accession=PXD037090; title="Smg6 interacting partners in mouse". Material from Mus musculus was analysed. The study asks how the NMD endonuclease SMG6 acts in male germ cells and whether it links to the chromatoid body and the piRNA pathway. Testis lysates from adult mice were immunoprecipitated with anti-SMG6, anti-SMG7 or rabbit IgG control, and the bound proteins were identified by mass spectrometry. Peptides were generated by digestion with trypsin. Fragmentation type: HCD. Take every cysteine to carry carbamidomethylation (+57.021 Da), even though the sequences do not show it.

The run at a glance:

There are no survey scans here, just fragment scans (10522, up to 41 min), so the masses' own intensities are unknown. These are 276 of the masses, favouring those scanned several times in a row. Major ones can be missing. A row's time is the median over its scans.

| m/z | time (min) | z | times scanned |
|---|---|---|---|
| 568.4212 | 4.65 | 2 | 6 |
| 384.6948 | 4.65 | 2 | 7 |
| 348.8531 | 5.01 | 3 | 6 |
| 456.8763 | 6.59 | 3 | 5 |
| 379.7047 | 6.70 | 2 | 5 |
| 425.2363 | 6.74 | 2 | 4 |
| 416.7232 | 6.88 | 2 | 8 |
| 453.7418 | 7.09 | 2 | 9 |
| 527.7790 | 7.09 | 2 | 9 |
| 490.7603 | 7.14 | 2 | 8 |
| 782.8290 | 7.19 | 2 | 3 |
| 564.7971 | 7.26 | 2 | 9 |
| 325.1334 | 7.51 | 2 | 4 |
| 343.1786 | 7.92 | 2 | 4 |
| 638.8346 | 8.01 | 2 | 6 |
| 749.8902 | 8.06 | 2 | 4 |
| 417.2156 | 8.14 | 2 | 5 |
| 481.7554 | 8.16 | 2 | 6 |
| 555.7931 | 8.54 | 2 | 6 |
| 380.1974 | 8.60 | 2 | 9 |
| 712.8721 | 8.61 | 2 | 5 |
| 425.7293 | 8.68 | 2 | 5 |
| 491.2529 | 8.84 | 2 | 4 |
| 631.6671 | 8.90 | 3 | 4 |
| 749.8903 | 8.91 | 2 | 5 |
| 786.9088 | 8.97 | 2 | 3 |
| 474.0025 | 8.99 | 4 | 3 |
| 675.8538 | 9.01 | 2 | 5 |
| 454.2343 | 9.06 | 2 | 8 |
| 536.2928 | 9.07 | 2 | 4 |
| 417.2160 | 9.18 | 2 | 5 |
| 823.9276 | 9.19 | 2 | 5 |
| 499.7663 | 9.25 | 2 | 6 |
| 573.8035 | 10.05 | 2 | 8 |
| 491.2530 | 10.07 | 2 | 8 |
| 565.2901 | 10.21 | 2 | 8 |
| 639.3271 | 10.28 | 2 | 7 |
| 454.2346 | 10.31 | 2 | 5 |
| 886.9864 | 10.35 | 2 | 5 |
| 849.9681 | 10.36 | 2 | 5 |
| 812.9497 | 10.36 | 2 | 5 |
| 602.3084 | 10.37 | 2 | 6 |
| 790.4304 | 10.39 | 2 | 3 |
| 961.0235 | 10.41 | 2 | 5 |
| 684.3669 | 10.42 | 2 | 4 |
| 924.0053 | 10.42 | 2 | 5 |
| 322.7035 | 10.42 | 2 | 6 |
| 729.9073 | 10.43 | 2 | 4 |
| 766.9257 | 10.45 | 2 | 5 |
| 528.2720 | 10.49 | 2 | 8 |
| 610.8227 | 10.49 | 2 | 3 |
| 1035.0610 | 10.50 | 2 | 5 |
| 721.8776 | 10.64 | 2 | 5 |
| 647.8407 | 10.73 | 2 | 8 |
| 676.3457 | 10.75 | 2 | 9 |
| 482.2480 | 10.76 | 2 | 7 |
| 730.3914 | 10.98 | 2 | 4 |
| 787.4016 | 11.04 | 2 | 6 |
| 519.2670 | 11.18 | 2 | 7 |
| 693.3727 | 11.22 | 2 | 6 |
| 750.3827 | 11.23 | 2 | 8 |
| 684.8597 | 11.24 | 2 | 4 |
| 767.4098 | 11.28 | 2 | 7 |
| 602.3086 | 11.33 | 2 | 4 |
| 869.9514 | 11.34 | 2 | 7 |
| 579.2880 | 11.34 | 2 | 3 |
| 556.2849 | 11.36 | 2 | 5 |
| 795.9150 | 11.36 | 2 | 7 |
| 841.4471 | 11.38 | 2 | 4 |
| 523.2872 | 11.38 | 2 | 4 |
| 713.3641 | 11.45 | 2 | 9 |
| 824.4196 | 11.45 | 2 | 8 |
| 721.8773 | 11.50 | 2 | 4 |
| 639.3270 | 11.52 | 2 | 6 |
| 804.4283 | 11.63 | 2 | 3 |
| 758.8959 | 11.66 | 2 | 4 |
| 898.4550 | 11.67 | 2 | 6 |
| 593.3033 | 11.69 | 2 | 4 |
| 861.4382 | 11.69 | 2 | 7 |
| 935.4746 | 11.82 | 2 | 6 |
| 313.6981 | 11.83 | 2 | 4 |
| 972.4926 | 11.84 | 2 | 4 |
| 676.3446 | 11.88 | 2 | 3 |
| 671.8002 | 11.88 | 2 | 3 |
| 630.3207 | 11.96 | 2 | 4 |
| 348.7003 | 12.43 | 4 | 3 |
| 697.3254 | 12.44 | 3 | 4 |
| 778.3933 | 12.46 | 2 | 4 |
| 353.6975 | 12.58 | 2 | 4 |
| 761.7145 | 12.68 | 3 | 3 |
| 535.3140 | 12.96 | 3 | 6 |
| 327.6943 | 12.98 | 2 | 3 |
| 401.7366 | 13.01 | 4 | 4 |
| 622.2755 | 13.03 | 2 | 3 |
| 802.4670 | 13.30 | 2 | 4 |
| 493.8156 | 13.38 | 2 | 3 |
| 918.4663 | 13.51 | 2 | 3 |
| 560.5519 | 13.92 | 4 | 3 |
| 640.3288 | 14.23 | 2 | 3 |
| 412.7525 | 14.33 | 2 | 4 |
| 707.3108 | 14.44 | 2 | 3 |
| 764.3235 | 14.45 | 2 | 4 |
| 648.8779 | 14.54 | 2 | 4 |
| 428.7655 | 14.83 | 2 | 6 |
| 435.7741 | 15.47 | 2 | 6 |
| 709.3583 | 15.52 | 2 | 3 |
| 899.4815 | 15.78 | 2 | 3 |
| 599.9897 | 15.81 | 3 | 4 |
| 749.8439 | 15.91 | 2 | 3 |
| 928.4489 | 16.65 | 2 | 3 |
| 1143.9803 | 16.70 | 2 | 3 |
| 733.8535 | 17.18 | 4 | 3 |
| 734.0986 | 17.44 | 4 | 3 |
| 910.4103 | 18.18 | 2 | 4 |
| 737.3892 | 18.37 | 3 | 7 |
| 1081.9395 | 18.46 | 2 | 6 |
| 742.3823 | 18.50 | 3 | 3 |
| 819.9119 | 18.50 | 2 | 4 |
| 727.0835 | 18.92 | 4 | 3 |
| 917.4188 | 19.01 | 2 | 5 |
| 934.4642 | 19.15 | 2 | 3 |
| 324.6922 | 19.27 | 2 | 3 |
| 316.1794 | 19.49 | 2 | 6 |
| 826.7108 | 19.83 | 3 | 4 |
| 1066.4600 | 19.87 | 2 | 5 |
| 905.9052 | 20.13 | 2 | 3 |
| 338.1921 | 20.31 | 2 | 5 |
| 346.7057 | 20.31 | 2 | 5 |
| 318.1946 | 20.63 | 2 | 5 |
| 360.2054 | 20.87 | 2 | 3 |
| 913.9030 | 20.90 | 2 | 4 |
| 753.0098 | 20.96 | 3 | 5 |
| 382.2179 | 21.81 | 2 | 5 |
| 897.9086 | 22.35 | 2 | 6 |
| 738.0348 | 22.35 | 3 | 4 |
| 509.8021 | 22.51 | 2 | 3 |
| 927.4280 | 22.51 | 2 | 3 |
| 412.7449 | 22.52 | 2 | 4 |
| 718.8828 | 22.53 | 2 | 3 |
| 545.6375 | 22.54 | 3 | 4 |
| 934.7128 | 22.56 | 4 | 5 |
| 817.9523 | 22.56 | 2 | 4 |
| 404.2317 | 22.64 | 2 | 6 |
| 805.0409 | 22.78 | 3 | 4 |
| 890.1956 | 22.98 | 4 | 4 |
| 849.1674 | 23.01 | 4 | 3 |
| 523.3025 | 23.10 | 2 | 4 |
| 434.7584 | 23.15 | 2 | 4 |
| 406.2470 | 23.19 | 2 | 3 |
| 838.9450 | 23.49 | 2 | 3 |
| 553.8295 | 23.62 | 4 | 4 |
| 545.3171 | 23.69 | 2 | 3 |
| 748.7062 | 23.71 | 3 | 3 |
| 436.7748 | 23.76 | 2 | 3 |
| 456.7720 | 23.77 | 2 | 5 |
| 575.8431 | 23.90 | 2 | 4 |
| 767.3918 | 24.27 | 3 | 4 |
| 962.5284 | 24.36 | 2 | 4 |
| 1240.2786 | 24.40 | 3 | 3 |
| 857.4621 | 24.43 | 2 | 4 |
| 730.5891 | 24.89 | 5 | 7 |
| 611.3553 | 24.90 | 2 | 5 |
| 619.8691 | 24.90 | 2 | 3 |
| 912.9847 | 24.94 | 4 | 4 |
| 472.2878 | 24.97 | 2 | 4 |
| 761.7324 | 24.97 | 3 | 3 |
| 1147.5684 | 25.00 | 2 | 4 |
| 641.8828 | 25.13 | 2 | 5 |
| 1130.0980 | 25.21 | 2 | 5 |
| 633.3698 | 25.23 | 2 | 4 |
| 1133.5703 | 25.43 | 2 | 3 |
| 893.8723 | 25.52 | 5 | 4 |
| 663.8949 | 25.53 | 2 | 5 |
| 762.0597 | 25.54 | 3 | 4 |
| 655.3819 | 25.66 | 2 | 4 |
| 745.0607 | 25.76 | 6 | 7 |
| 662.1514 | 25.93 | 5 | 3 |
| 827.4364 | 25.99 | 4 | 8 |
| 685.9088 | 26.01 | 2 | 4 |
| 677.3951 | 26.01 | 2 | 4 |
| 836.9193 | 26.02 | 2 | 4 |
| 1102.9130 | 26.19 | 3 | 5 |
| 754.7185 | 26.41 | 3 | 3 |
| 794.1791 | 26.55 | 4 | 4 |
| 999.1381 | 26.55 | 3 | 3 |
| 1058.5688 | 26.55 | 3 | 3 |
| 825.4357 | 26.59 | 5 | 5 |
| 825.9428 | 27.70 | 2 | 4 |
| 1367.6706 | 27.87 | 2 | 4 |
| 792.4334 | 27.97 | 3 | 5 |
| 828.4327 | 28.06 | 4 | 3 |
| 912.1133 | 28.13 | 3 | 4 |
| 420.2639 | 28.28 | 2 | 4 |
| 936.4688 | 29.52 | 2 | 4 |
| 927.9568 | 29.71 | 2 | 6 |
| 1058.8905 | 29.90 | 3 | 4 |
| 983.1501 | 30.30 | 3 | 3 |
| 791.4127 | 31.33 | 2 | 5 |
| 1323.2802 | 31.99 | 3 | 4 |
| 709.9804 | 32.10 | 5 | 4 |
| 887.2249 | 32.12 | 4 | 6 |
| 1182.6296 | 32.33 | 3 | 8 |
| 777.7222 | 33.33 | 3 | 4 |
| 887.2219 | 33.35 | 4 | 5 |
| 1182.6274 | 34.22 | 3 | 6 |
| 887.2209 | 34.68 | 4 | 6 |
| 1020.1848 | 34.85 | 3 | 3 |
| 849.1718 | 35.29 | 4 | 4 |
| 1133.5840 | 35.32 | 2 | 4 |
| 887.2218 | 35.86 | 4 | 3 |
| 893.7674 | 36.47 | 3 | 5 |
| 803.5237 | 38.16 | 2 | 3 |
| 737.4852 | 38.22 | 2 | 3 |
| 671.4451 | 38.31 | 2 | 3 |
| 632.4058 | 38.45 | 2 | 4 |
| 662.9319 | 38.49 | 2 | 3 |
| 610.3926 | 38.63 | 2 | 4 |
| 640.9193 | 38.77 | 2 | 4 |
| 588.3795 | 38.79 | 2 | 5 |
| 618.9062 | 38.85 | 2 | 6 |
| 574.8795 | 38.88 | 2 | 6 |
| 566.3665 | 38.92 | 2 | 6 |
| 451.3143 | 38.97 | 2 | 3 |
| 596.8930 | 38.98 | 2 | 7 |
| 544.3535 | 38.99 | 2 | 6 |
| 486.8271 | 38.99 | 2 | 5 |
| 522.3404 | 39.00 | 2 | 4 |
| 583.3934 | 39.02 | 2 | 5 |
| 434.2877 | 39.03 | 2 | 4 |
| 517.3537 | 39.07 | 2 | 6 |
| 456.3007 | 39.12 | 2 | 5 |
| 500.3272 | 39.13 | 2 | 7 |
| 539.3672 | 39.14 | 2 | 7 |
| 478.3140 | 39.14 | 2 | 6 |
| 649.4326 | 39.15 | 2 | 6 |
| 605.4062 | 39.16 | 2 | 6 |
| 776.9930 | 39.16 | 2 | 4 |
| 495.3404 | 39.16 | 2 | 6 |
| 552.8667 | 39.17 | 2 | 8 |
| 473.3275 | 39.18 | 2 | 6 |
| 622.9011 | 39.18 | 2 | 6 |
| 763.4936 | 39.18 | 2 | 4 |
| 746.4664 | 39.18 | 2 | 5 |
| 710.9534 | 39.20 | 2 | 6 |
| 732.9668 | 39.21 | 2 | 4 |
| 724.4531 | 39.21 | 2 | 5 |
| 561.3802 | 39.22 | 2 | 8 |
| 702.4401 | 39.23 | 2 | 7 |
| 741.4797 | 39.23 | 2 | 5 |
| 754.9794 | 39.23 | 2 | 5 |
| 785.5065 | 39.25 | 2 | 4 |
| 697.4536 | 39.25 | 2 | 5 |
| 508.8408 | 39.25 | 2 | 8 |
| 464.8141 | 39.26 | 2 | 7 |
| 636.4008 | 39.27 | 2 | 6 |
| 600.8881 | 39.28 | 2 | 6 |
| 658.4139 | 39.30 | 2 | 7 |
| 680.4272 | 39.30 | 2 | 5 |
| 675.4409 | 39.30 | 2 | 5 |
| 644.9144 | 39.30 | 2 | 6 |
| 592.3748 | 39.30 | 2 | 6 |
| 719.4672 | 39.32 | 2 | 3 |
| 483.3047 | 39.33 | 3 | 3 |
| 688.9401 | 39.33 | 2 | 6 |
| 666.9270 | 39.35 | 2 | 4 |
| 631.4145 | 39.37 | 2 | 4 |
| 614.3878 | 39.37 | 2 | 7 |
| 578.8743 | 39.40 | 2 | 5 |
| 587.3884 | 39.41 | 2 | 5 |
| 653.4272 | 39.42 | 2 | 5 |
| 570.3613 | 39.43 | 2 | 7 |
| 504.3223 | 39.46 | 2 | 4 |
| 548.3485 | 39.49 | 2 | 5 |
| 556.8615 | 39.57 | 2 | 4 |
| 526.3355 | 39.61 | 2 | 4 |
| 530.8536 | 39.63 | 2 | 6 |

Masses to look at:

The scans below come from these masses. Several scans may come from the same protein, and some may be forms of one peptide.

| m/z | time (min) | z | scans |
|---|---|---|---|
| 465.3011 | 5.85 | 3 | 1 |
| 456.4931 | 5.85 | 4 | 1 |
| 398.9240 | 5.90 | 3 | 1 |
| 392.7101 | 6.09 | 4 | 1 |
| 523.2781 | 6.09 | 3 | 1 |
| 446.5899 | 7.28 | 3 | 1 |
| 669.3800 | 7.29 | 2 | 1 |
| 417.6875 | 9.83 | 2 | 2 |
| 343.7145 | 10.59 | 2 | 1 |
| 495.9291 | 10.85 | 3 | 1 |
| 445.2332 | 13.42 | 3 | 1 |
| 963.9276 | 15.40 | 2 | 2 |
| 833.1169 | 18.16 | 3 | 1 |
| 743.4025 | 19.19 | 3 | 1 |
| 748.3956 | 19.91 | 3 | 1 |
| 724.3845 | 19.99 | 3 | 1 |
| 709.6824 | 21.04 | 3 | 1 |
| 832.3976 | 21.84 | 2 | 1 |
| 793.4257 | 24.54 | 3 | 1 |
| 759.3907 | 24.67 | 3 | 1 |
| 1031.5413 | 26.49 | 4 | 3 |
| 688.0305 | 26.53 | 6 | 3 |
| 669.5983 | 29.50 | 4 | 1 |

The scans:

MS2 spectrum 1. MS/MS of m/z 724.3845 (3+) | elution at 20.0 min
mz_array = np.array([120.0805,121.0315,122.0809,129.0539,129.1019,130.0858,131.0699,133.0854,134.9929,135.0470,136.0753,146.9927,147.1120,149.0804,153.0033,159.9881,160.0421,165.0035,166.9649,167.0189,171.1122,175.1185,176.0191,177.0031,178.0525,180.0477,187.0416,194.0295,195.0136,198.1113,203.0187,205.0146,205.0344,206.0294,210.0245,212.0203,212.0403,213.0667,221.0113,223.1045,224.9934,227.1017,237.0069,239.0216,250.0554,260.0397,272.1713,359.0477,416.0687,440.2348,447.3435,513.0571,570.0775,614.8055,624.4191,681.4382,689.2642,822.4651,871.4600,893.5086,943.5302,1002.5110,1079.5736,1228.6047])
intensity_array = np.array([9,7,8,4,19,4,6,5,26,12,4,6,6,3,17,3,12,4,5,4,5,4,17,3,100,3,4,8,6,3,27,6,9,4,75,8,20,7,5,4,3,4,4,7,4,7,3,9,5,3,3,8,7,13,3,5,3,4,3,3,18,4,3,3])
Matched peaks:
mz,ion
147.11,y1 +K
1002.51,y8
1228.60,y10 +PE
614.81,y10(2+)
624.42,b6
681.44,b7 +G
943.53,b9 +FD
129.10,y1-H2O
130.09,y1-NH3
120.08,immonium F
Best hit: RILAGLGFDPEMQNRPTQK
Confidence: probable
Could also be: -
Protein: ATP-binding cassette sub-family F member 1 (Abcf1, Q6P542)

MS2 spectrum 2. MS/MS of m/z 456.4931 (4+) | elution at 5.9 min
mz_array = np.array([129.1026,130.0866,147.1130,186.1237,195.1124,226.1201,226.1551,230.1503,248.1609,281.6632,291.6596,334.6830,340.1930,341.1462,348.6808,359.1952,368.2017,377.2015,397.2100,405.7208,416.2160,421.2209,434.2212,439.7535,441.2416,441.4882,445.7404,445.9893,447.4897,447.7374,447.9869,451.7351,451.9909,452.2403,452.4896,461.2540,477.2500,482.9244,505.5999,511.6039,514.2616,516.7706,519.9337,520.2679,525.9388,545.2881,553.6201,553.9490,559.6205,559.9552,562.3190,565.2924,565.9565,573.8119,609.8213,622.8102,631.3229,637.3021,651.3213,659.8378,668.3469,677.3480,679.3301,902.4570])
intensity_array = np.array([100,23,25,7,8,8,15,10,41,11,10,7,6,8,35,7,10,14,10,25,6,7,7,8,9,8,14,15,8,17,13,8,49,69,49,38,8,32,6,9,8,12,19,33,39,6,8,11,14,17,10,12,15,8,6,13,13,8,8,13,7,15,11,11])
Matched peaks:
mz,ion
147.11,y1 +K
248.16,y2 +T
377.20,y3 +E
562.32,y5 +GK
281.66,y5(2+)
677.35,y6 +D
902.46,y8 +PQ
451.74,y8(2+)
291.66,b4(2+)
348.68,b5(2+) +N
397.21,b6(2+) +P
461.25,b7(2+) +K
340.19,b8(3+) +P
573.81,b9(2+) +Q
631.32,b10(2+) +D
421.22,b10(3+)
659.84,b11(2+) +G
482.92,b12(3+) +K
525.94,b13(3+) +E
559.62,b14(3+) +T
129.10,y1-H2O
130.09,y1-NH3
230.15,y2-H2O
359.20,y3-H2O
545.29,y5-NH3
565.29,b4-NH3
679.33,b5-NH3
622.81,b10-NH3(2+)
651.32,b11-NH3(2+)
451.99,p-H2O(4+)
452.24,p-NH3(4+)
186.12,int. GK
226.12,int. PQ
226.16,int. PK
341.15,int. PEN
416.22,int. GKET
452.49,p-NH3(4+) isotope
559.96,b14(3+) isotope
Best hit: [Carbamyl]-RRPENPKPQDGKETK
Confidence: likely
Could also be: -
Protein: Y-box-binding protein 1 (Ybx1, P62960), if the peptide is right

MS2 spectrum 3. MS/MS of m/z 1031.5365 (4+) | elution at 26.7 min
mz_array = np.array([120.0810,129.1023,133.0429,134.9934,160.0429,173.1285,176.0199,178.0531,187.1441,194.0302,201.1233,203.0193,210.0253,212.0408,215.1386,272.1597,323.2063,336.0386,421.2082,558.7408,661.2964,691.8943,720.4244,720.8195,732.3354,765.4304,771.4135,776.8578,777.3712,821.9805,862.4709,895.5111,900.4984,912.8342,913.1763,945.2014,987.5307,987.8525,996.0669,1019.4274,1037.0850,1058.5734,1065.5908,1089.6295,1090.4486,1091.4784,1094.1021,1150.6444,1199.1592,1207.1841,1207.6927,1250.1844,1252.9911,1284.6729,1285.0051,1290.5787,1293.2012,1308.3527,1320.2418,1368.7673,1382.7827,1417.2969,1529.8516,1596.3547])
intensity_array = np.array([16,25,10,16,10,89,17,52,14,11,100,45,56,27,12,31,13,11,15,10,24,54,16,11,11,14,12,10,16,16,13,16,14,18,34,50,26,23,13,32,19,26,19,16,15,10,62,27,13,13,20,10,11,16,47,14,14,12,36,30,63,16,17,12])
Matched peaks:
mz,ion
1382.78,y12
691.89,y12(2+)
1529.85,y13 +F
765.43,y13(2+)
821.98,y14(2+) +I
895.51,y15(2+) +F
1037.09,y18(2+) +PSV
1065.59,y19(2+) +G
1094.10,y20(2+) +G
1150.64,y21(2+) +L
1207.18,y22(2+) +L
1320.24,y24(2+) +PE
1368.77,y25(2+) +P
912.83,y25(3+)
1417.30,y26(2+) +P
945.20,y26(3+)
1596.35,y29(2+) +PTC
1284.67,y35(3+)
1308.35,y36(3+) +A
201.12,b2 +TV
272.16,b3 +A
1290.58,b12
173.13,a2
187.14,int. TL-CO
215.14,int. TL
323.21,int. PPK
421.21,int. PPPE
661.30,int. PSTCSK
120.08,immonium F
133.04,immonium C(cam)
913.18,y25(3+) isotope
1207.69,y22(2+) isotope
1285.01,y35(3+) isotope
Best hit: TVAPSTCSKPTCPPPELLGGPSVFIFPPKPKDTLMISR
Confidence: probable
Could also be: -

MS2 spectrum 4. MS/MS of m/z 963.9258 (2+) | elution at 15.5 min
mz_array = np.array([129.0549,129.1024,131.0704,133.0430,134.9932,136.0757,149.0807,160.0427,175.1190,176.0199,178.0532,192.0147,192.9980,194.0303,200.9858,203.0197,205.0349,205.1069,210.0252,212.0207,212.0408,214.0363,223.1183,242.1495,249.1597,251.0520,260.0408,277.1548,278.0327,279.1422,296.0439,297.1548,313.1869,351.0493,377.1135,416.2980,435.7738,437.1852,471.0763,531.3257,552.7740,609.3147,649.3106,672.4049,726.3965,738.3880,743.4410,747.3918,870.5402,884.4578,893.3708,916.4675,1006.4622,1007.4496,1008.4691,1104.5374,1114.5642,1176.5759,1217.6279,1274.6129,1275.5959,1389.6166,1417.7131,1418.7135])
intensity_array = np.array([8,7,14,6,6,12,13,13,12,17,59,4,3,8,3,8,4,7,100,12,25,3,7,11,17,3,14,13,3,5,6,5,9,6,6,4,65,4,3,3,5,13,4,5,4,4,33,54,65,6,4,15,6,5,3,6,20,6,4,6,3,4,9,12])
Matched peaks:
mz,ion
175.12,y1 +R
916.47,y8
1114.56,y10 +PT
1389.62,y12 +DC
277.15,b2 +YL
437.19,b3 +C
249.16,a2
133.04,immonium C(cam)
136.08,immonium Y
Best hit: YLCTDCPTPSQCVVAR
Confidence: probable
Could also be: -
Protein: Piwi-like protein 1 (Piwil1, Q9JMB7)

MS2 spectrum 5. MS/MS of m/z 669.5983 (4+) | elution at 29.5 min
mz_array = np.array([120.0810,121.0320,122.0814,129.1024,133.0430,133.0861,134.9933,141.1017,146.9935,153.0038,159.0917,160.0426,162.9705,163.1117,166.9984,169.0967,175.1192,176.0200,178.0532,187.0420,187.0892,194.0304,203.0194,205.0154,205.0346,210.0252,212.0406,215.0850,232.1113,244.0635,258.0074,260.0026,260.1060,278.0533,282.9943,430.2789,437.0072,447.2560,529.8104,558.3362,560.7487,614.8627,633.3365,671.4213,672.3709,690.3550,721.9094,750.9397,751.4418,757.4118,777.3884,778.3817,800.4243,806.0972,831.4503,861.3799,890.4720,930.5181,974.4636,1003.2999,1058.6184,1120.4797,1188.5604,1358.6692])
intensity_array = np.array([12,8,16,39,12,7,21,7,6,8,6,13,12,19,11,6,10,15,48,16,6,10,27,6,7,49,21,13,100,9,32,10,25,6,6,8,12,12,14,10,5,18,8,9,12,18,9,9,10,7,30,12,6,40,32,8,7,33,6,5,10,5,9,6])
Matched peaks:
mz,ion
175.12,y1 +R
430.28,y4 +AAL
558.34,y5 +Q
671.42,y6 +L
831.45,y7 +C
930.52,y8 +V
1058.62,y9 +K
529.81,y9(2+)
614.86,y11(2+) +GL
672.37,y12(2+) +D
721.91,y13(2+) +V
806.10,y21(3+)
260.11,b2 +CV
1120.48,b9
560.75,b9(2+)
133.04,a1
232.11,a2
120.08,immonium F
Best hit: CVFQDRGQELVDGLKVCLQAALR
Confidence: confident
Could also be: -
Protein: Piwi-like protein 1 (Piwil1, Q9JMB7)

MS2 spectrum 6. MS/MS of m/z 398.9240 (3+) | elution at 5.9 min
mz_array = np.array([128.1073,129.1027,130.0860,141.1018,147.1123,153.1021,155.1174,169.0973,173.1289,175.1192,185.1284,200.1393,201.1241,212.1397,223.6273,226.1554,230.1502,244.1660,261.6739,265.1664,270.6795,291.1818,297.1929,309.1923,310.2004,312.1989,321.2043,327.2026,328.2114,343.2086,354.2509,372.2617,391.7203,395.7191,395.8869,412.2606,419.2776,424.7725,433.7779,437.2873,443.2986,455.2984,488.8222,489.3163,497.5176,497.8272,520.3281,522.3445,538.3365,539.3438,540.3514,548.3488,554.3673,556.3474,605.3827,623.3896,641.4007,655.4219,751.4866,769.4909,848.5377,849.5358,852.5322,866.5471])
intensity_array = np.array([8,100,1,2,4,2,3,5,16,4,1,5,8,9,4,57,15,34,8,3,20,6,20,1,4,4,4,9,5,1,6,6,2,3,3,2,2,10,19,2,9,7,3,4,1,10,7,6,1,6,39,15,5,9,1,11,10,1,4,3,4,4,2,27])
Matched peaks:
mz,ion
147.11,y1 +K
244.17,y2 +P
372.26,y3 +K
443.30,y4 +A
540.35,y5 +P
270.68,y5(2+)
641.40,y6 +T
321.20,y6(2+)
769.49,y7 +K
866.55,y8 +P
433.78,y8(2+)
497.83,y9(2+) +K
548.35,y10(2+) +T
201.12,b2 +VT
554.37,b5 +KPK
655.42,b6 +T
328.21,b6(2+)
412.26,b8(2+) +PA
129.10,y1-H2O
130.09,y1-NH3
226.16,y2-H2O
354.25,y3-H2O
623.39,y6-H2O
312.20,y6-H2O(2+)
751.49,y7-H2O
848.54,y8-H2O
424.77,y8-H2O(2+)
488.82,y9-H2O(2+)
489.32,y9-NH3(2+)
539.34,y10-H2O(2+)
173.13,a2
141.10,int. PA-CO
169.10,int. PA
200.14,int. AK
212.14,int. TK-H2O
230.15,int. TK
297.19,int. PAK
309.19,int. TKP-H2O
327.20,int. TKP
455.30,int. TKPK
849.54,y8-H2O isotope
Best hit: VTKPKTPAKPK
Confidence: confident
Could also be: -
Protein: Histone H1.1 (H1-1, P43275)

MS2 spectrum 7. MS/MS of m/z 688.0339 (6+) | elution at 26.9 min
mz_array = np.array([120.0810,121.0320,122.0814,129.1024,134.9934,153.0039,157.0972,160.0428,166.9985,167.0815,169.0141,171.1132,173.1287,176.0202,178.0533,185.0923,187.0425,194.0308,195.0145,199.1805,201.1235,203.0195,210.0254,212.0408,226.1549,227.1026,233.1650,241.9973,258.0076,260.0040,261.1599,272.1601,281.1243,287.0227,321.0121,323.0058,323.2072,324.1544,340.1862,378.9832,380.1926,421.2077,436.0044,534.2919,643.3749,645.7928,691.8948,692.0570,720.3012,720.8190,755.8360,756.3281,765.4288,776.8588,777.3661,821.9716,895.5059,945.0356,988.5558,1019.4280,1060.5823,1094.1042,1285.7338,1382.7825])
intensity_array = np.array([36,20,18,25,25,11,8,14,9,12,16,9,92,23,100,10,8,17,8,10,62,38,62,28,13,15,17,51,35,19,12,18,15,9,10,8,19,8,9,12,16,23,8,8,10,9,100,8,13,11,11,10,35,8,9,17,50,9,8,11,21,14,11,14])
Same neutral mass as scan 3, in a different charge state and at about the same time. The peaks in common include scan 3's b2, b3, y12, y12(2+), y13(2+), y14(2+), y15(2+) and y20(2+).
Matched peaks:
mz,ion
1060.58,y9
1285.73,y11 +PK
643.37,y11(2+)
1382.78,y12 +P
691.89,y12(2+)
765.43,y13(2+) +F
821.97,y14(2+) +I
895.51,y15(2+) +F
945.04,y16(2+) +V
988.56,y17(2+) +S
1094.10,y20(2+) +GGP
201.12,b2 +TV
272.16,b3 +A
645.79,b12(2+)
173.13,a2
323.21,int. PPK
324.15,int. PPE
340.19,int. PEL
421.21,int. PPPE
534.29,int. PPPEL
120.08,immonium F
Best hit: TVAPSTCSKPTCPPPELLGGPSVFIFPPKPKDTLMISR
Confidence: probable
Could also be: -

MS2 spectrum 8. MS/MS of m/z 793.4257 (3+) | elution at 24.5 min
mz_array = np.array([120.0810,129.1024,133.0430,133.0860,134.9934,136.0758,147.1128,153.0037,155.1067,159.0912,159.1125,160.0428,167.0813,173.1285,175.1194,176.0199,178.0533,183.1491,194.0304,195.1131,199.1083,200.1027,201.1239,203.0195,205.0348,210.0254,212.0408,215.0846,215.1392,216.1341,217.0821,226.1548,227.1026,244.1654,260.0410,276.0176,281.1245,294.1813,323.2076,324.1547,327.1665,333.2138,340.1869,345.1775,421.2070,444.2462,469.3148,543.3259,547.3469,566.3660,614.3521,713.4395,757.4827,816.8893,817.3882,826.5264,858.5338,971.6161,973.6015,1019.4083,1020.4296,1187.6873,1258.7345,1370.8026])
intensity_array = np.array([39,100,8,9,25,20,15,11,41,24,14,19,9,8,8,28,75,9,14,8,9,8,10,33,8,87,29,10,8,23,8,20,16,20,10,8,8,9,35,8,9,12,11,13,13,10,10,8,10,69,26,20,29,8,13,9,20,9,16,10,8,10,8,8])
Matched peaks:
mz,ion
147.11,y1 +K
333.21,y3 +SV
547.35,y5 +TI
757.48,y7 +PI
858.53,y8 +T
971.62,y9 +I
1187.69,y11 +SE
1258.73,y12 +A
216.13,b2 +SK
345.18,b3 +E
129.10,y1-H2O
215.14,y4-NH3(2+)
199.11,b2-NH3
327.17,b3-H2O
120.08,immonium F
159.09,immonium W
Best hit: SKEAWDAGKFASEITPITISVK
Confidence: probable
Could also be: -
Protein: Acetyl-CoA acetyltransferase, mitochondrial (Acat1, Q8QZT1)

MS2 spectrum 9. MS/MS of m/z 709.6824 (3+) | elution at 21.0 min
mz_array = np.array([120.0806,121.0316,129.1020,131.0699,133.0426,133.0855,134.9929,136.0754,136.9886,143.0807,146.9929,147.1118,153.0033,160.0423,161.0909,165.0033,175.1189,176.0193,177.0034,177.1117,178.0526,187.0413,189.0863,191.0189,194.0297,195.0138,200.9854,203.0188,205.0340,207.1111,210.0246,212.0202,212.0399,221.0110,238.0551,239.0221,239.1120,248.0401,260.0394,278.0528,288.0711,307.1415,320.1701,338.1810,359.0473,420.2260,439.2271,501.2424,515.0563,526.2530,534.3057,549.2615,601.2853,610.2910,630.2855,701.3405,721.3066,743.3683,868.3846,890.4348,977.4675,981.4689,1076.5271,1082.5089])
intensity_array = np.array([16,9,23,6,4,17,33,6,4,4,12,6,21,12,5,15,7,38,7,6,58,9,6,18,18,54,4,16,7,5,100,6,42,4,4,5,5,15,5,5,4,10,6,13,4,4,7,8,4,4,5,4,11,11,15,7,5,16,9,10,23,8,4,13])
Matched peaks:
mz,ion
175.12,y1 +R
338.18,y2 +Y
501.24,y3 +Y
630.29,y4 +E
743.37,y5 +L
890.43,y6 +F
977.47,y7 +S
1076.53,y8 +V
189.09,b2 +ST
526.25,b10(2+)
320.17,y2-H2O
161.09,a2
120.08,immonium F
136.08,immonium Y
Best hit: STFKKADGSEVSFLEYYR
Confidence: confident
Could also be: -
Protein: Piwi-like protein 1 (Piwil1, Q9JMB7)

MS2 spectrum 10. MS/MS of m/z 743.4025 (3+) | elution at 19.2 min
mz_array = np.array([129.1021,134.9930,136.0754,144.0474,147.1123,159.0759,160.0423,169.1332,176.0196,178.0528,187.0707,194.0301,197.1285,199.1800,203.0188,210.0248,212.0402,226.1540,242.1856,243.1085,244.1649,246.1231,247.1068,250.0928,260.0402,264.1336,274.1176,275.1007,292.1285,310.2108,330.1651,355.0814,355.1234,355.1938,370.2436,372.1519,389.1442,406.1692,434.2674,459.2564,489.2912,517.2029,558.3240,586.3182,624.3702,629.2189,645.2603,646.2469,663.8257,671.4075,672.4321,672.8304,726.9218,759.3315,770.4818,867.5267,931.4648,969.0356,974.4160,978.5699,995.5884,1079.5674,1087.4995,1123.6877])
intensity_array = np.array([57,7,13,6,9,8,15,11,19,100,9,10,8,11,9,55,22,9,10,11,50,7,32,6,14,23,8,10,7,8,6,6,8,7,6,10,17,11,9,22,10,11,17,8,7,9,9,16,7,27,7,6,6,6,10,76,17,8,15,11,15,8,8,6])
Matched peaks:
mz,ion
147.11,y1 +K
244.16,y2 +P
459.26,y4 +SQ
558.32,y5 +V
671.41,y6 +L
770.48,y7 +V
867.53,y8 +P
434.27,y8(2+)
995.59,y9 +Q
1123.69,y10 +K
726.92,y13(2+) +TDL
969.04,y17(2+)
292.13,b2 +QY
406.17,b3 +N
129.10,y1-H2O
226.15,y2-H2O
355.19,y3-NH3
489.29,y9-H2O(2+)
274.12,b2-H2O
275.10,b2-NH3
389.14,b3-NH3
517.20,b4-NH3
645.26,b5-H2O
646.25,b5-NH3
759.33,b6-NH3
974.42,b8-H2O
1087.50,b9-H2O
672.83,b11-NH3(2+)
264.13,a2
169.13,int. PV-CO
197.13,int. PV
242.19,int. LK
243.11,int. NQ
310.21,int. PVL
330.17,int. ITD
370.24,int. LKQ
372.15,int. NQE
624.37,int. PVLVSQ
136.08,immonium Y
Best hit: QYNQEITDLKQPVLVSQPK
Confidence: confident
Could also be: -
Protein: Piwi-like protein 1 (Piwil1, Q9JMB7)

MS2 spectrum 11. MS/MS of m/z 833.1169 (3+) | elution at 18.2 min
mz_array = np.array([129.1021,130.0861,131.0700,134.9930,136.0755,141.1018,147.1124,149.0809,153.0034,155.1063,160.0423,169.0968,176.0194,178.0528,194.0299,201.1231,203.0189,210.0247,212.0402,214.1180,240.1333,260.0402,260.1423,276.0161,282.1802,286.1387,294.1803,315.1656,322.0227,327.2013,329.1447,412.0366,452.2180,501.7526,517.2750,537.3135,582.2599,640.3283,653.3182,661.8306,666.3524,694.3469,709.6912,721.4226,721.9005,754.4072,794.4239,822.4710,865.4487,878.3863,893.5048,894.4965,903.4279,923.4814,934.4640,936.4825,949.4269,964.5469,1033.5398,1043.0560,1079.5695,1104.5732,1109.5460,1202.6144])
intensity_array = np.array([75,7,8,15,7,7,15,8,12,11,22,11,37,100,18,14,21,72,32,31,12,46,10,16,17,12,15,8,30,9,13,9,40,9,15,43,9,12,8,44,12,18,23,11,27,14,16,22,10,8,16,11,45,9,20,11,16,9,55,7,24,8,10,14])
Matched peaks:
mz,ion
537.31,y5
666.35,y6 +E
794.42,y7 +Q
865.45,y8 +A
936.48,y9 +A
1033.54,y10 +P
517.28,y10(2+)
1104.57,y11 +A
214.12,b2 +VN
327.20,b3 +L
Best hit: VNLSPVTPAKDASLAPAAQEPPAPR
Confidence: probable
Could also be: -
Protein: Capping protein-inhibiting regulator of actin dynamics (Cracd, Q5PR69)

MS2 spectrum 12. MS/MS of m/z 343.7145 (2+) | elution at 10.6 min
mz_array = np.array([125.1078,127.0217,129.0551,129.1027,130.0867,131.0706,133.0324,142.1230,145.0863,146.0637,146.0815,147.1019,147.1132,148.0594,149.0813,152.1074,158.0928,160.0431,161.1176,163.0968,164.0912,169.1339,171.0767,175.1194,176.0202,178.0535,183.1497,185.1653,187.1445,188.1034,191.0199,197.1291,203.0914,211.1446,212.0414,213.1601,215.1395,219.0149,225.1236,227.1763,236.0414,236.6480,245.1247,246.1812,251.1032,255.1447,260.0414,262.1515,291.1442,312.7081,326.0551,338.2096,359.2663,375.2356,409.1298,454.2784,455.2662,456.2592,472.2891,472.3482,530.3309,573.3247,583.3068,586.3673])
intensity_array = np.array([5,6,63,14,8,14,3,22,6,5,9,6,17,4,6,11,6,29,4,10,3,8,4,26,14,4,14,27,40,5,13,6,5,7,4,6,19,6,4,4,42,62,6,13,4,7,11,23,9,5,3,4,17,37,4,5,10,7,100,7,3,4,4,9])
Matched peaks: none made
Best hit: not identified

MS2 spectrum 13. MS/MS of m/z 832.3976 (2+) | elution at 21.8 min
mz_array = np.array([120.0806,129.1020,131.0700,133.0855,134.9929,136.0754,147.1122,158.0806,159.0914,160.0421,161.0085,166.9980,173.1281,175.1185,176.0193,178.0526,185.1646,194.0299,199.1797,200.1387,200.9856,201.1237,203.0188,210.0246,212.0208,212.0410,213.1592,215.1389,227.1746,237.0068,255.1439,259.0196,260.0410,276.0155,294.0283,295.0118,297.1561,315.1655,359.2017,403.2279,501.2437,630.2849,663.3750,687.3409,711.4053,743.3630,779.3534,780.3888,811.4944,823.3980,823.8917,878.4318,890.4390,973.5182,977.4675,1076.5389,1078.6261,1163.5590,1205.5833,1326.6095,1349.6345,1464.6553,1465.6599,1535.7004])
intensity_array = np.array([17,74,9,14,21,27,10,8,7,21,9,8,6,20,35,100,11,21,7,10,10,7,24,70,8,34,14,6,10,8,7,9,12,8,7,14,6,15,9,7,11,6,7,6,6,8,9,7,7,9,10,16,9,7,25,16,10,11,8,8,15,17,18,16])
Against scan 9, this peptide measures about 463.24 Da lighter. The peaks in common include scan 9's y1, y3, y4, y5, y6, y7 and y8.
Matched peaks:
mz,ion
175.12,y1 +R
501.24,y3 +YY
630.28,y4 +E
743.36,y5 +L
890.44,y6 +F
977.47,y7 +S
1076.54,y8 +V
1205.58,y9 +E
1349.63,y11 +GS
1464.66,y12 +D
1535.70,y13 +A
200.14,b2 +KA
315.17,b3 +D
1163.56,b11
1326.61,b12 +Y
297.16,b3-H2O
823.40,p-H2O(2+)
823.89,p-NH3(2+)
120.08,immonium F
136.08,immonium Y
1465.66,y12 isotope
Best hit: KADGSEVSFLEYYR
Confidence: confident
Could also be: -
Protein: Piwi-like protein 1 (Piwil1, Q9JMB7)

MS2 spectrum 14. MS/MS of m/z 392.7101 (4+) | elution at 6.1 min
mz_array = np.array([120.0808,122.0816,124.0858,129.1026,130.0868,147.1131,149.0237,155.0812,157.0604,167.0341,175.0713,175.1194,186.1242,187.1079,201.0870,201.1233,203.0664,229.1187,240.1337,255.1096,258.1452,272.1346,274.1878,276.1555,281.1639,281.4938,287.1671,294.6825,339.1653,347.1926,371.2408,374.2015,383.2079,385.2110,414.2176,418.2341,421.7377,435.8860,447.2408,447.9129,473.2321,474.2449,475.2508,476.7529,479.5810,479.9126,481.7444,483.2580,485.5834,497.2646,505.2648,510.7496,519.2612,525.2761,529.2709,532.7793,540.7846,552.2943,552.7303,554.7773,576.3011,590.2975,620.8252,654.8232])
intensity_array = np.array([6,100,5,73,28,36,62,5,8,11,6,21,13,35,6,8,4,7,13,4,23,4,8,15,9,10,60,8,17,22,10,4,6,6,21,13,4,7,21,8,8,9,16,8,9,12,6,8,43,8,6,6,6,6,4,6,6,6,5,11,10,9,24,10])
Matched peaks:
mz,ion
147.11,y1 +K
276.16,y2 +E
347.19,y3 +A
418.23,y4 +A
475.25,y5 +G
576.30,y6 +T
474.24,y9(2+) +KEN
552.29,y10(2+) +R
620.83,y11(2+) +H
414.22,y11(3+)
447.24,y12(3+) +V
485.58,y13(3+) +D
229.12,b2 +ID
129.10,y1-H2O
130.09,y1-NH3
258.15,y2-H2O
201.12,a2
473.23,int. KENT
Best hit: IDVHRKENTGAAEK
Confidence: confident
Could also be: -
Protein: Insulin-like growth factor 2 mRNA-binding protein 3 (Igf2bp3, Q9CPN8)

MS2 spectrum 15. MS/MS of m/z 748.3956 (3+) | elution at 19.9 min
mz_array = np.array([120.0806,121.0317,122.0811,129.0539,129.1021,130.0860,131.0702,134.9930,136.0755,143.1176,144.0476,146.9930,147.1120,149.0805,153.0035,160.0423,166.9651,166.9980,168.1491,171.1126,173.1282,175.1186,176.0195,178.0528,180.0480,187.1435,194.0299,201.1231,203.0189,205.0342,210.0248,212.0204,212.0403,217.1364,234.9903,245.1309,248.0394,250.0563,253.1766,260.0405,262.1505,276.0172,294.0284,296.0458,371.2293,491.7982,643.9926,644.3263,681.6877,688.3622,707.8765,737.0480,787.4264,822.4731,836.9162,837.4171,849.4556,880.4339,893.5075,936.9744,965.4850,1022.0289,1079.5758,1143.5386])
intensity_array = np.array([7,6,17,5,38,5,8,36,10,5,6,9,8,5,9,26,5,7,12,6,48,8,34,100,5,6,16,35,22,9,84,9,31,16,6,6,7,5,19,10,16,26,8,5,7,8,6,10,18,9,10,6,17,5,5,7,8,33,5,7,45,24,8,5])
Matched peaks:
mz,ion
175.12,y1 +R
262.15,y2 +S
688.36,y6
787.43,y7 +V
707.88,y12(2+)
836.92,y14(2+) +EE
880.43,y15(2+) +S
936.97,y16(2+) +L
965.49,y17(2+) +G
643.99,y17(3+)
1022.03,y18(2+) +L
681.69,y18(3+)
201.12,b2 +SL
371.23,b4 +LG
173.13,a2
644.33,y17(3+) isotope
837.42,y14(2+) isotope
Best hit: SLLGLSEEKRPMDVPTVESR
Confidence: confident
Could also be: -
Protein: Capping protein-inhibiting regulator of actin dynamics (Cracd, Q5PR69)

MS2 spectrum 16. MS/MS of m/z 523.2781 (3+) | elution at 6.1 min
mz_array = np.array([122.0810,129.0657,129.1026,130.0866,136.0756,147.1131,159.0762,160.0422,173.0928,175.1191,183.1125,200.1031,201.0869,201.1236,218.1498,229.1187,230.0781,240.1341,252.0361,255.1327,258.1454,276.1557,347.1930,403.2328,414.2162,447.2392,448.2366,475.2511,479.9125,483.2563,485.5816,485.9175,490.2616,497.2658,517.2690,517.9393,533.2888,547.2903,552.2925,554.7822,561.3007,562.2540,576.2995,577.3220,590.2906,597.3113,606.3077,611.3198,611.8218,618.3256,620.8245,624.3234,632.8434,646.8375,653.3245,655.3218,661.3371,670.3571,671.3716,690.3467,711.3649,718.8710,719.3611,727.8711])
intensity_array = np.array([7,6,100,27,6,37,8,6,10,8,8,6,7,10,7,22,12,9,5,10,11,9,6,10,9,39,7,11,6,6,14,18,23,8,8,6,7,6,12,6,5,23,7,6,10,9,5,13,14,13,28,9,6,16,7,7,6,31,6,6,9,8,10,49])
The same neutral mass as scan 14, at another charge and at about the same time. The peaks in common include that scan's y2, y3, y5, y6, y10(2+), y11(2+), y11(3+) and y13(3+).
Matched peaks:
mz,ion
147.11,y1 +K
276.16,y2 +E
347.19,y3 +A
475.25,y5 +GA
576.30,y6 +T
690.35,y7 +N
552.29,y10(2+) +RKE
620.82,y11(2+) +H
414.22,y11(3+)
670.36,y12(2+) +V
727.87,y13(2+) +D
485.58,y13(3+)
229.12,b2 +ID
547.29,b9(2+)
611.32,b11(2+) +GA
646.84,b12(2+) +A
711.36,b13(2+) +E
129.10,y1-H2O
130.09,y1-NH3
258.15,y2-H2O
611.82,y11-H2O(2+)
718.87,y13-H2O(2+)
719.36,y13-NH3(2+)
447.24,b4-H2O
201.12,a2
129.07,int. GA
159.08,int. TG
173.09,int. AE-CO
200.10,int. GAA
201.09,int. AE
485.92,y13(3+) isotope
Best hit: IDVHRKENTGAAEK
Confidence: confident
Could also be: -
Protein: Insulin-like growth factor 2 mRNA-binding protein 3 (Igf2bp3, Q9CPN8)

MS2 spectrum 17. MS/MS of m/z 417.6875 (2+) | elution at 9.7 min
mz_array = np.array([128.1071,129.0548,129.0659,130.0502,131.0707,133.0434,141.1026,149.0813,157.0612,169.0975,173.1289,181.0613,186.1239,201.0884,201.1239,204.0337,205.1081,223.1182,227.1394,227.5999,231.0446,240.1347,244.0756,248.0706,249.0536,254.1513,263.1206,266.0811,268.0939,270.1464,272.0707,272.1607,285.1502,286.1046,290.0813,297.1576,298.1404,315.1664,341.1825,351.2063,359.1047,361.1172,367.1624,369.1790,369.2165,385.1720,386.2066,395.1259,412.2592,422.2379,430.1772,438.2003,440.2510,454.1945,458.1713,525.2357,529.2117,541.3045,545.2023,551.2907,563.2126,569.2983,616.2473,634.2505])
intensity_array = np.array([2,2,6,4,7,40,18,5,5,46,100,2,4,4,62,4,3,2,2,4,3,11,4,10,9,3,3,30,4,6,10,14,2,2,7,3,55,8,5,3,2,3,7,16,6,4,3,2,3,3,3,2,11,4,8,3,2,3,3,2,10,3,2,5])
Matched peaks:
mz,ion
266.08,y2 +CS
395.13,y3 +E
563.21,y5 +PA
634.25,y6 +A
201.12,b2 +SL
272.16,b3 +A
369.22,b4 +P
440.25,b5 +A
569.30,b6 +E
248.07,y2-H2O
545.20,y5-H2O
616.25,y6-H2O
254.15,b3-H2O
351.21,b4-H2O
422.24,b5-H2O
173.13,a2
412.26,a5
141.10,int. AP-CO
169.10,int. AP
201.09,int. AE
240.13,int. APA
272.07,int. EC-H2O
290.08,int. EC
298.14,int. PAE
361.12,int. AEC
369.18,int. APAE
458.17,int. PAEC
133.04,immonium C(cam)
Best hit: SLAPAECS
Confidence: confident
Could also be: -

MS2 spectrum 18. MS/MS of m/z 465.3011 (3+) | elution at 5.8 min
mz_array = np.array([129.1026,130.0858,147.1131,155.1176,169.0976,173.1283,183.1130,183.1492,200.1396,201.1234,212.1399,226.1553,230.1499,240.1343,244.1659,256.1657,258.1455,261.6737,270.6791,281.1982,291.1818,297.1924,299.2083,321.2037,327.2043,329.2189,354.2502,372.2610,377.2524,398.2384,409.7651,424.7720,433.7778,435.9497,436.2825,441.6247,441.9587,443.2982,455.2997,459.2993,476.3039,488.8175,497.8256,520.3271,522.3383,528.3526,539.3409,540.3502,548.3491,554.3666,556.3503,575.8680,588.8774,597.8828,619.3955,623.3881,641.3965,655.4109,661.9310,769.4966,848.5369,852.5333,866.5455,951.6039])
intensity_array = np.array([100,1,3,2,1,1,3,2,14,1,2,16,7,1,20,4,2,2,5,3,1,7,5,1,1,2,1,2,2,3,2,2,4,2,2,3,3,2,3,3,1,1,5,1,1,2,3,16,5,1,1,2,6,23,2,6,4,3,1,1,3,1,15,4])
Against scan 6, this peptide measures about 199.13 Da heavier. Shared peaks include scan 6's y5(2+), y6, y6(2+), y7, y8, y8(2+), y9(2+) and y10(2+).
Matched peaks:
mz,ion
147.11,y1 +K
244.17,y2 +P
372.26,y3 +K
443.30,y4 +A
540.35,y5 +P
270.68,y5(2+)
641.40,y6 +T
321.20,y6(2+)
769.50,y7 +K
866.55,y8 +P
433.78,y8(2+)
497.83,y9(2+) +K
548.35,y10(2+) +T
597.88,y11(2+) +V
661.93,y12(2+) +K
441.62,y12(3+)
200.14,b2 +AK
299.21,b3 +V
528.35,b5 +TK
377.25,b7(2+) +PK
951.60,b9 +TP
476.30,b9(2+)
575.87,b11(2+) +AK
129.10,y1-H2O
130.09,y1-NH3
226.16,y2-H2O
354.25,y3-H2O
623.39,y6-H2O
848.54,y8-H2O
424.77,y8-H2O(2+)
488.82,y9-H2O(2+)
539.34,y10-H2O(2+)
588.88,y11-H2O(2+)
183.11,b2-NH3
281.20,b3-H2O
256.17,b5-NH3(2+)
459.30,p-H2O(3+)
169.10,int. PA
173.13,int. VT-CO
201.12,int. VT
212.14,int. TK-H2O
230.15,int. TK
297.19,int. PAK
327.20,int. TKP
329.22,int. KVT
398.24,int. KTPA
455.30,int. TKPK
441.96,y12(3+) isotope
Best hit: AKVTKPKTPAKPK
Confidence: confident
Could also be: -
Protein: Histone H1.1 (H1-1, P43275)

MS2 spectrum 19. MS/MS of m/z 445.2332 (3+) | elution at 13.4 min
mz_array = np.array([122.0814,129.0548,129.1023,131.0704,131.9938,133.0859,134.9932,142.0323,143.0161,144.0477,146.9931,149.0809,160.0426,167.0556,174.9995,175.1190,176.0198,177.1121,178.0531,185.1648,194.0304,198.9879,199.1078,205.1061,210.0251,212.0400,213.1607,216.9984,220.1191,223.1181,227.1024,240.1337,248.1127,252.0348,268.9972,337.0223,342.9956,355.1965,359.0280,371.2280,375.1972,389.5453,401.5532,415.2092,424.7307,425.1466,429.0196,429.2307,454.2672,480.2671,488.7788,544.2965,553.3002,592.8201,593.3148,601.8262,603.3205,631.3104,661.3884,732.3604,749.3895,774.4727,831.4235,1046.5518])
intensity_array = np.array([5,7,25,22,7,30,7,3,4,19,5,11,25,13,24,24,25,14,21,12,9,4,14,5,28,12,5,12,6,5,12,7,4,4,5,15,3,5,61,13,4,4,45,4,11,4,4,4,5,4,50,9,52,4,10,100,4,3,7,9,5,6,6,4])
Matched peaks:
mz,ion
175.12,y1 +R
749.39,y5
375.20,y5(2+)
424.73,y6(2+) +V
488.78,y7(2+) +K
553.30,y8(2+) +E
601.83,y9(2+) +P
401.55,y9(3+)
223.12,y3-NH3(2+)
631.31,y4-NH3
732.36,y5-NH3
831.42,y6-NH3
480.27,y7-NH3(2+)
544.30,y8-H2O(2+)
592.82,y9-H2O(2+)
593.31,y9-NH3(2+)
355.20,int. PEK
454.27,int. PEKV
Best hit: MPEKVTWMRR
Confidence: confident
Could also be: -
Protein: Large ribosomal subunit protein eL19 (Rpl19, P84099)

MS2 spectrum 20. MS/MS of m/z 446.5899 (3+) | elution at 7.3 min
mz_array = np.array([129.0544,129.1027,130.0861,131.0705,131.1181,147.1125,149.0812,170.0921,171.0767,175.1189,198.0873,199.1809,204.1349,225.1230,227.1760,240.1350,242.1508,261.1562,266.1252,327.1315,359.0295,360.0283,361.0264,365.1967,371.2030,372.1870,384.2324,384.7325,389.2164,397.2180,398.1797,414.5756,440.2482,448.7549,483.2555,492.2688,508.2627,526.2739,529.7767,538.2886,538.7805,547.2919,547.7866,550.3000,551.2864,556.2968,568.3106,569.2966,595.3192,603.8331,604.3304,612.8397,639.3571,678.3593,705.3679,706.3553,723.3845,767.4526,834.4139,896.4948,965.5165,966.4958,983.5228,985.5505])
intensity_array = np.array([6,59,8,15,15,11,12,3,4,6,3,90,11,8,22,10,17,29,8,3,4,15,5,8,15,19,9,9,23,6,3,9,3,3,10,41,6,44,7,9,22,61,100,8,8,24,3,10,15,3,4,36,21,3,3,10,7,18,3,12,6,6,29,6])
Matched peaks:
mz,ion
147.11,y1 +K
204.13,y2 +G
261.16,y3 +G
389.22,y4 +Q
526.27,y5 +H
639.36,y6 +I
767.45,y7 +K
384.23,y7(2+)
896.49,y8 +E
448.75,y8(2+)
983.52,y9 +S
492.27,y9(2+)
556.30,y10(2+) +Q
612.84,y11(2+) +L
227.18,b2 +IL
129.10,y1-H2O
130.09,y1-NH3
371.20,y4-H2O
372.19,y4-NH3
965.52,y9-H2O
966.50,y9-NH3
547.29,y10-H2O(2+)
547.79,y10-NH3(2+)
603.83,y11-H2O(2+)
604.33,y11-NH3(2+)
199.18,a2
242.15,int. LQ
266.13,int. HQ
Best hit: ILQSEKIHQGGK
Confidence: confident
Could also be: -
Protein: Piwi-like protein 1 (Piwil1, Q9JMB7)

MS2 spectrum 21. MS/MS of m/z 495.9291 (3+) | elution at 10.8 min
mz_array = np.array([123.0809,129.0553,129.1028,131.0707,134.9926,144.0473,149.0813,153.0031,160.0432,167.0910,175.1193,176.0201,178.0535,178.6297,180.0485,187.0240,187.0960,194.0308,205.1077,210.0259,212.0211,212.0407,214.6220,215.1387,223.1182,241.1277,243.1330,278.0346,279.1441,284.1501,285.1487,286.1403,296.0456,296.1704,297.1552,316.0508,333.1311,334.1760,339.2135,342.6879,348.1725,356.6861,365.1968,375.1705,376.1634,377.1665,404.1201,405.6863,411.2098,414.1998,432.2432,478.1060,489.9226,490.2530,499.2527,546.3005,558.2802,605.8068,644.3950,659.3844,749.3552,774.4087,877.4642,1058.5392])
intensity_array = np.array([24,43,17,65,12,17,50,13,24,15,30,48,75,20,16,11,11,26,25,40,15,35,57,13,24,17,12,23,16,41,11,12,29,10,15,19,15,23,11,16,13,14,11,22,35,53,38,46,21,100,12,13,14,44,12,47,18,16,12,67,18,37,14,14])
Matched peaks:
mz,ion
175.12,y1 +R
546.30,y5
659.38,y6 +L
774.41,y7 +D
1058.54,y9 +FH
214.62,b3(2+) +RRD
356.69,b5(2+) +FH
414.20,b6(2+) +D
499.25,b8(2+) +LG
605.81,b10(2+) +VN
187.10,y3-NH3(2+)
411.21,b3-NH3
558.28,b4-NH3
348.17,b5-NH3(2+)
405.69,b6-NH3(2+)
489.92,p-H2O(3+)
490.25,p-NH3(3+)
286.14,int. DLG
Best hit: RRDFHDLGVNTR
Confidence: confident
Could also be: -
Protein: Piwi-like protein 1 (Piwil1, Q9JMB7)

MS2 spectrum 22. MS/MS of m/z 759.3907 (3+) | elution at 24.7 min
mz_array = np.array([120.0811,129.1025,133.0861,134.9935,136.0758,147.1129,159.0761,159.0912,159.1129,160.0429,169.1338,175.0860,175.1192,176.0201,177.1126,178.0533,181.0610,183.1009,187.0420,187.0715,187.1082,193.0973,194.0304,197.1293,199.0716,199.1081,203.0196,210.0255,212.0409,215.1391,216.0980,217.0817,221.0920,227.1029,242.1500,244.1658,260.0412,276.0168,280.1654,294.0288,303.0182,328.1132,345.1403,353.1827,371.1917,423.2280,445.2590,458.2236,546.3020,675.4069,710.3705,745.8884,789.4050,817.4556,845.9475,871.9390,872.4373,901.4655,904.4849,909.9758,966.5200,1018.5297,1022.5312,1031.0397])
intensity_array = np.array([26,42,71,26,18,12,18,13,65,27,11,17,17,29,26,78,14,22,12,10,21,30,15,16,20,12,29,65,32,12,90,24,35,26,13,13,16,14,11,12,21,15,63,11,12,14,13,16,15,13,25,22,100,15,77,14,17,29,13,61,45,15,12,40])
Matched peaks:
mz,ion
175.12,y1 +R
445.26,y4 +RGG
710.37,y13(2+)
745.89,y14(2+) +A
789.41,y15(2+) +S
845.95,y16(2+) +I
909.98,y17(2+) +Q
966.52,y18(2+) +L
1031.04,y19(2+) +E
216.10,b2 +SQ
345.14,b3 +E
458.22,b4 +L
901.47,y17-NH3(2+)
1022.53,y19-NH3(2+)
199.07,b2-NH3
328.11,b3-NH3
353.18,int. QEL-H2O
371.19,int. QEL
120.08,immonium F
Best hit: SQELQISAGFQELSLAERGGR
Confidence: confident
Could also be: -
Protein: Piwi-like protein 1 (Piwil1, Q9JMB7)

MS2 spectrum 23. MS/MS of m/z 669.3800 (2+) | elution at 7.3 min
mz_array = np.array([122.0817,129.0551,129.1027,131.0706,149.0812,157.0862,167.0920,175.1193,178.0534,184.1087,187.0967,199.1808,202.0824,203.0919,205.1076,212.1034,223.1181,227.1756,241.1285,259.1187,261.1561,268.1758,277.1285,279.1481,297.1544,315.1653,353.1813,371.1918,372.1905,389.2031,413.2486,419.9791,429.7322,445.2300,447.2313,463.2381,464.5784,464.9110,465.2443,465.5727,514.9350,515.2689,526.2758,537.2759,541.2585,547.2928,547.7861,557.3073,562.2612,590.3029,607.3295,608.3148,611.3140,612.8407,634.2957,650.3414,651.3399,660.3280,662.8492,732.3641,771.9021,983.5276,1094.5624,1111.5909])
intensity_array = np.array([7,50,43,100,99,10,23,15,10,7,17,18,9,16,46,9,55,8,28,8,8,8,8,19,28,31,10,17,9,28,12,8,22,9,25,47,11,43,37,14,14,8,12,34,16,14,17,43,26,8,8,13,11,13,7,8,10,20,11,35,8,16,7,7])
Same neutral mass as scan 20, in a different charge state and at about the same time. The peaks in common include scan 20's b2, y3, y5, y9 and y11(2+).
Matched peaks:
mz,ion
261.16,y3 +GGK
526.28,y5 +HQ
983.53,y9
1111.59,y10 +Q
612.84,y11(2+) +L
227.18,b2 +IL
129.10,y1-H2O
372.19,y4-NH3
1094.56,y10-NH3
547.29,y10-H2O(2+)
547.79,y10-NH3(2+)
199.18,a2
Best hit: ILQSEKIHQGGK
Confidence: probable
Could also be: -
Protein: Piwi-like protein 1 (Piwil1, Q9JMB7)

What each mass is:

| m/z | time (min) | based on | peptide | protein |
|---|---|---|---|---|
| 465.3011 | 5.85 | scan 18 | AKVTKPKTPAKPK | H1-1 |
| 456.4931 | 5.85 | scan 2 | [Carbamyl]-RRPENPKPQDGKETK (uncertain) | Ybx1, if the peptide is right |
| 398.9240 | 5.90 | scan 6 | VTKPKTPAKPK | H1-1 |
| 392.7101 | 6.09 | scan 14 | IDVHRKENTGAAEK | Igf2bp3 |
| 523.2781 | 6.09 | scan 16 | IDVHRKENTGAAEK | Igf2bp3 |
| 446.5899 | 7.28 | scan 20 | ILQSEKIHQGGK | Piwil1 |
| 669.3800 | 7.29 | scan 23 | ILQSEKIHQGGK | Piwil1 |
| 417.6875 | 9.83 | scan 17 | SLAPAECS | - |
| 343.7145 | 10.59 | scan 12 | no label | - |
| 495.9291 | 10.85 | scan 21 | RRDFHDLGVNTR | Piwil1 |
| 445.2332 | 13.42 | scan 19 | MPEKVTWMRR | Rpl19 |
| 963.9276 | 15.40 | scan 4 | YLCTDCPTPSQCVVAR | Piwil1 |
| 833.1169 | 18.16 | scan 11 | VNLSPVTPAKDASLAPAAQEPPAPR | Cracd |
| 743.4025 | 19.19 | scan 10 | QYNQEITDLKQPVLVSQPK | Piwil1 |
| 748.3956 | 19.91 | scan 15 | SLLGLSEEKRPMDVPTVESR | Cracd |
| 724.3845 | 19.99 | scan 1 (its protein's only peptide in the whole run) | RILAGLGFDPEMQNRPTQK | Abcf1 (rests on one peptide) |
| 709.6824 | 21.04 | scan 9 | STFKKADGSEVSFLEYYR | Piwil1 |
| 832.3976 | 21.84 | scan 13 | KADGSEVSFLEYYR | Piwil1 |
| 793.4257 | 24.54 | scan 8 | SKEAWDAGKFASEITPITISVK | Acat1 |
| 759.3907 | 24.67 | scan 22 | SQELQISAGFQELSLAERGGR | Piwil1 |
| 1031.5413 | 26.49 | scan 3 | TVAPSTCSKPTCPPPELLGGPSVFIFPPKPKDTLMISR | - |
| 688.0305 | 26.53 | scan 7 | TVAPSTCSKPTCPPPELLGGPSVFIFPPKPKDTLMISR | - |
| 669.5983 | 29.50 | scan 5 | CVFQDRGQELVDGLKVCLQAALR | Piwil1 |

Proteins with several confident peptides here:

- Scans 4, 5, 9, 10, 13, 20, 21, 22 and 23: 8 peptides of Piwi-like protein 1 (Piwil1, Q9JMB7). These scans cover residues 63-95, 331-348, 350-368, 457-468, 575-590 and 663-685 of its 862 residues.
- Scans 6 and 18: 2 peptides of Histone H1.1 (H1-1, P43275). These scans cover residues 194-206 of its 213 residues.
- Scans 11 and 15: 2 peptides of Capping protein-inhibiting regulator of actin dynamics (Cracd, Q5PR69). These scans cover residues 633-657 and 699-718 of its 1291 residues.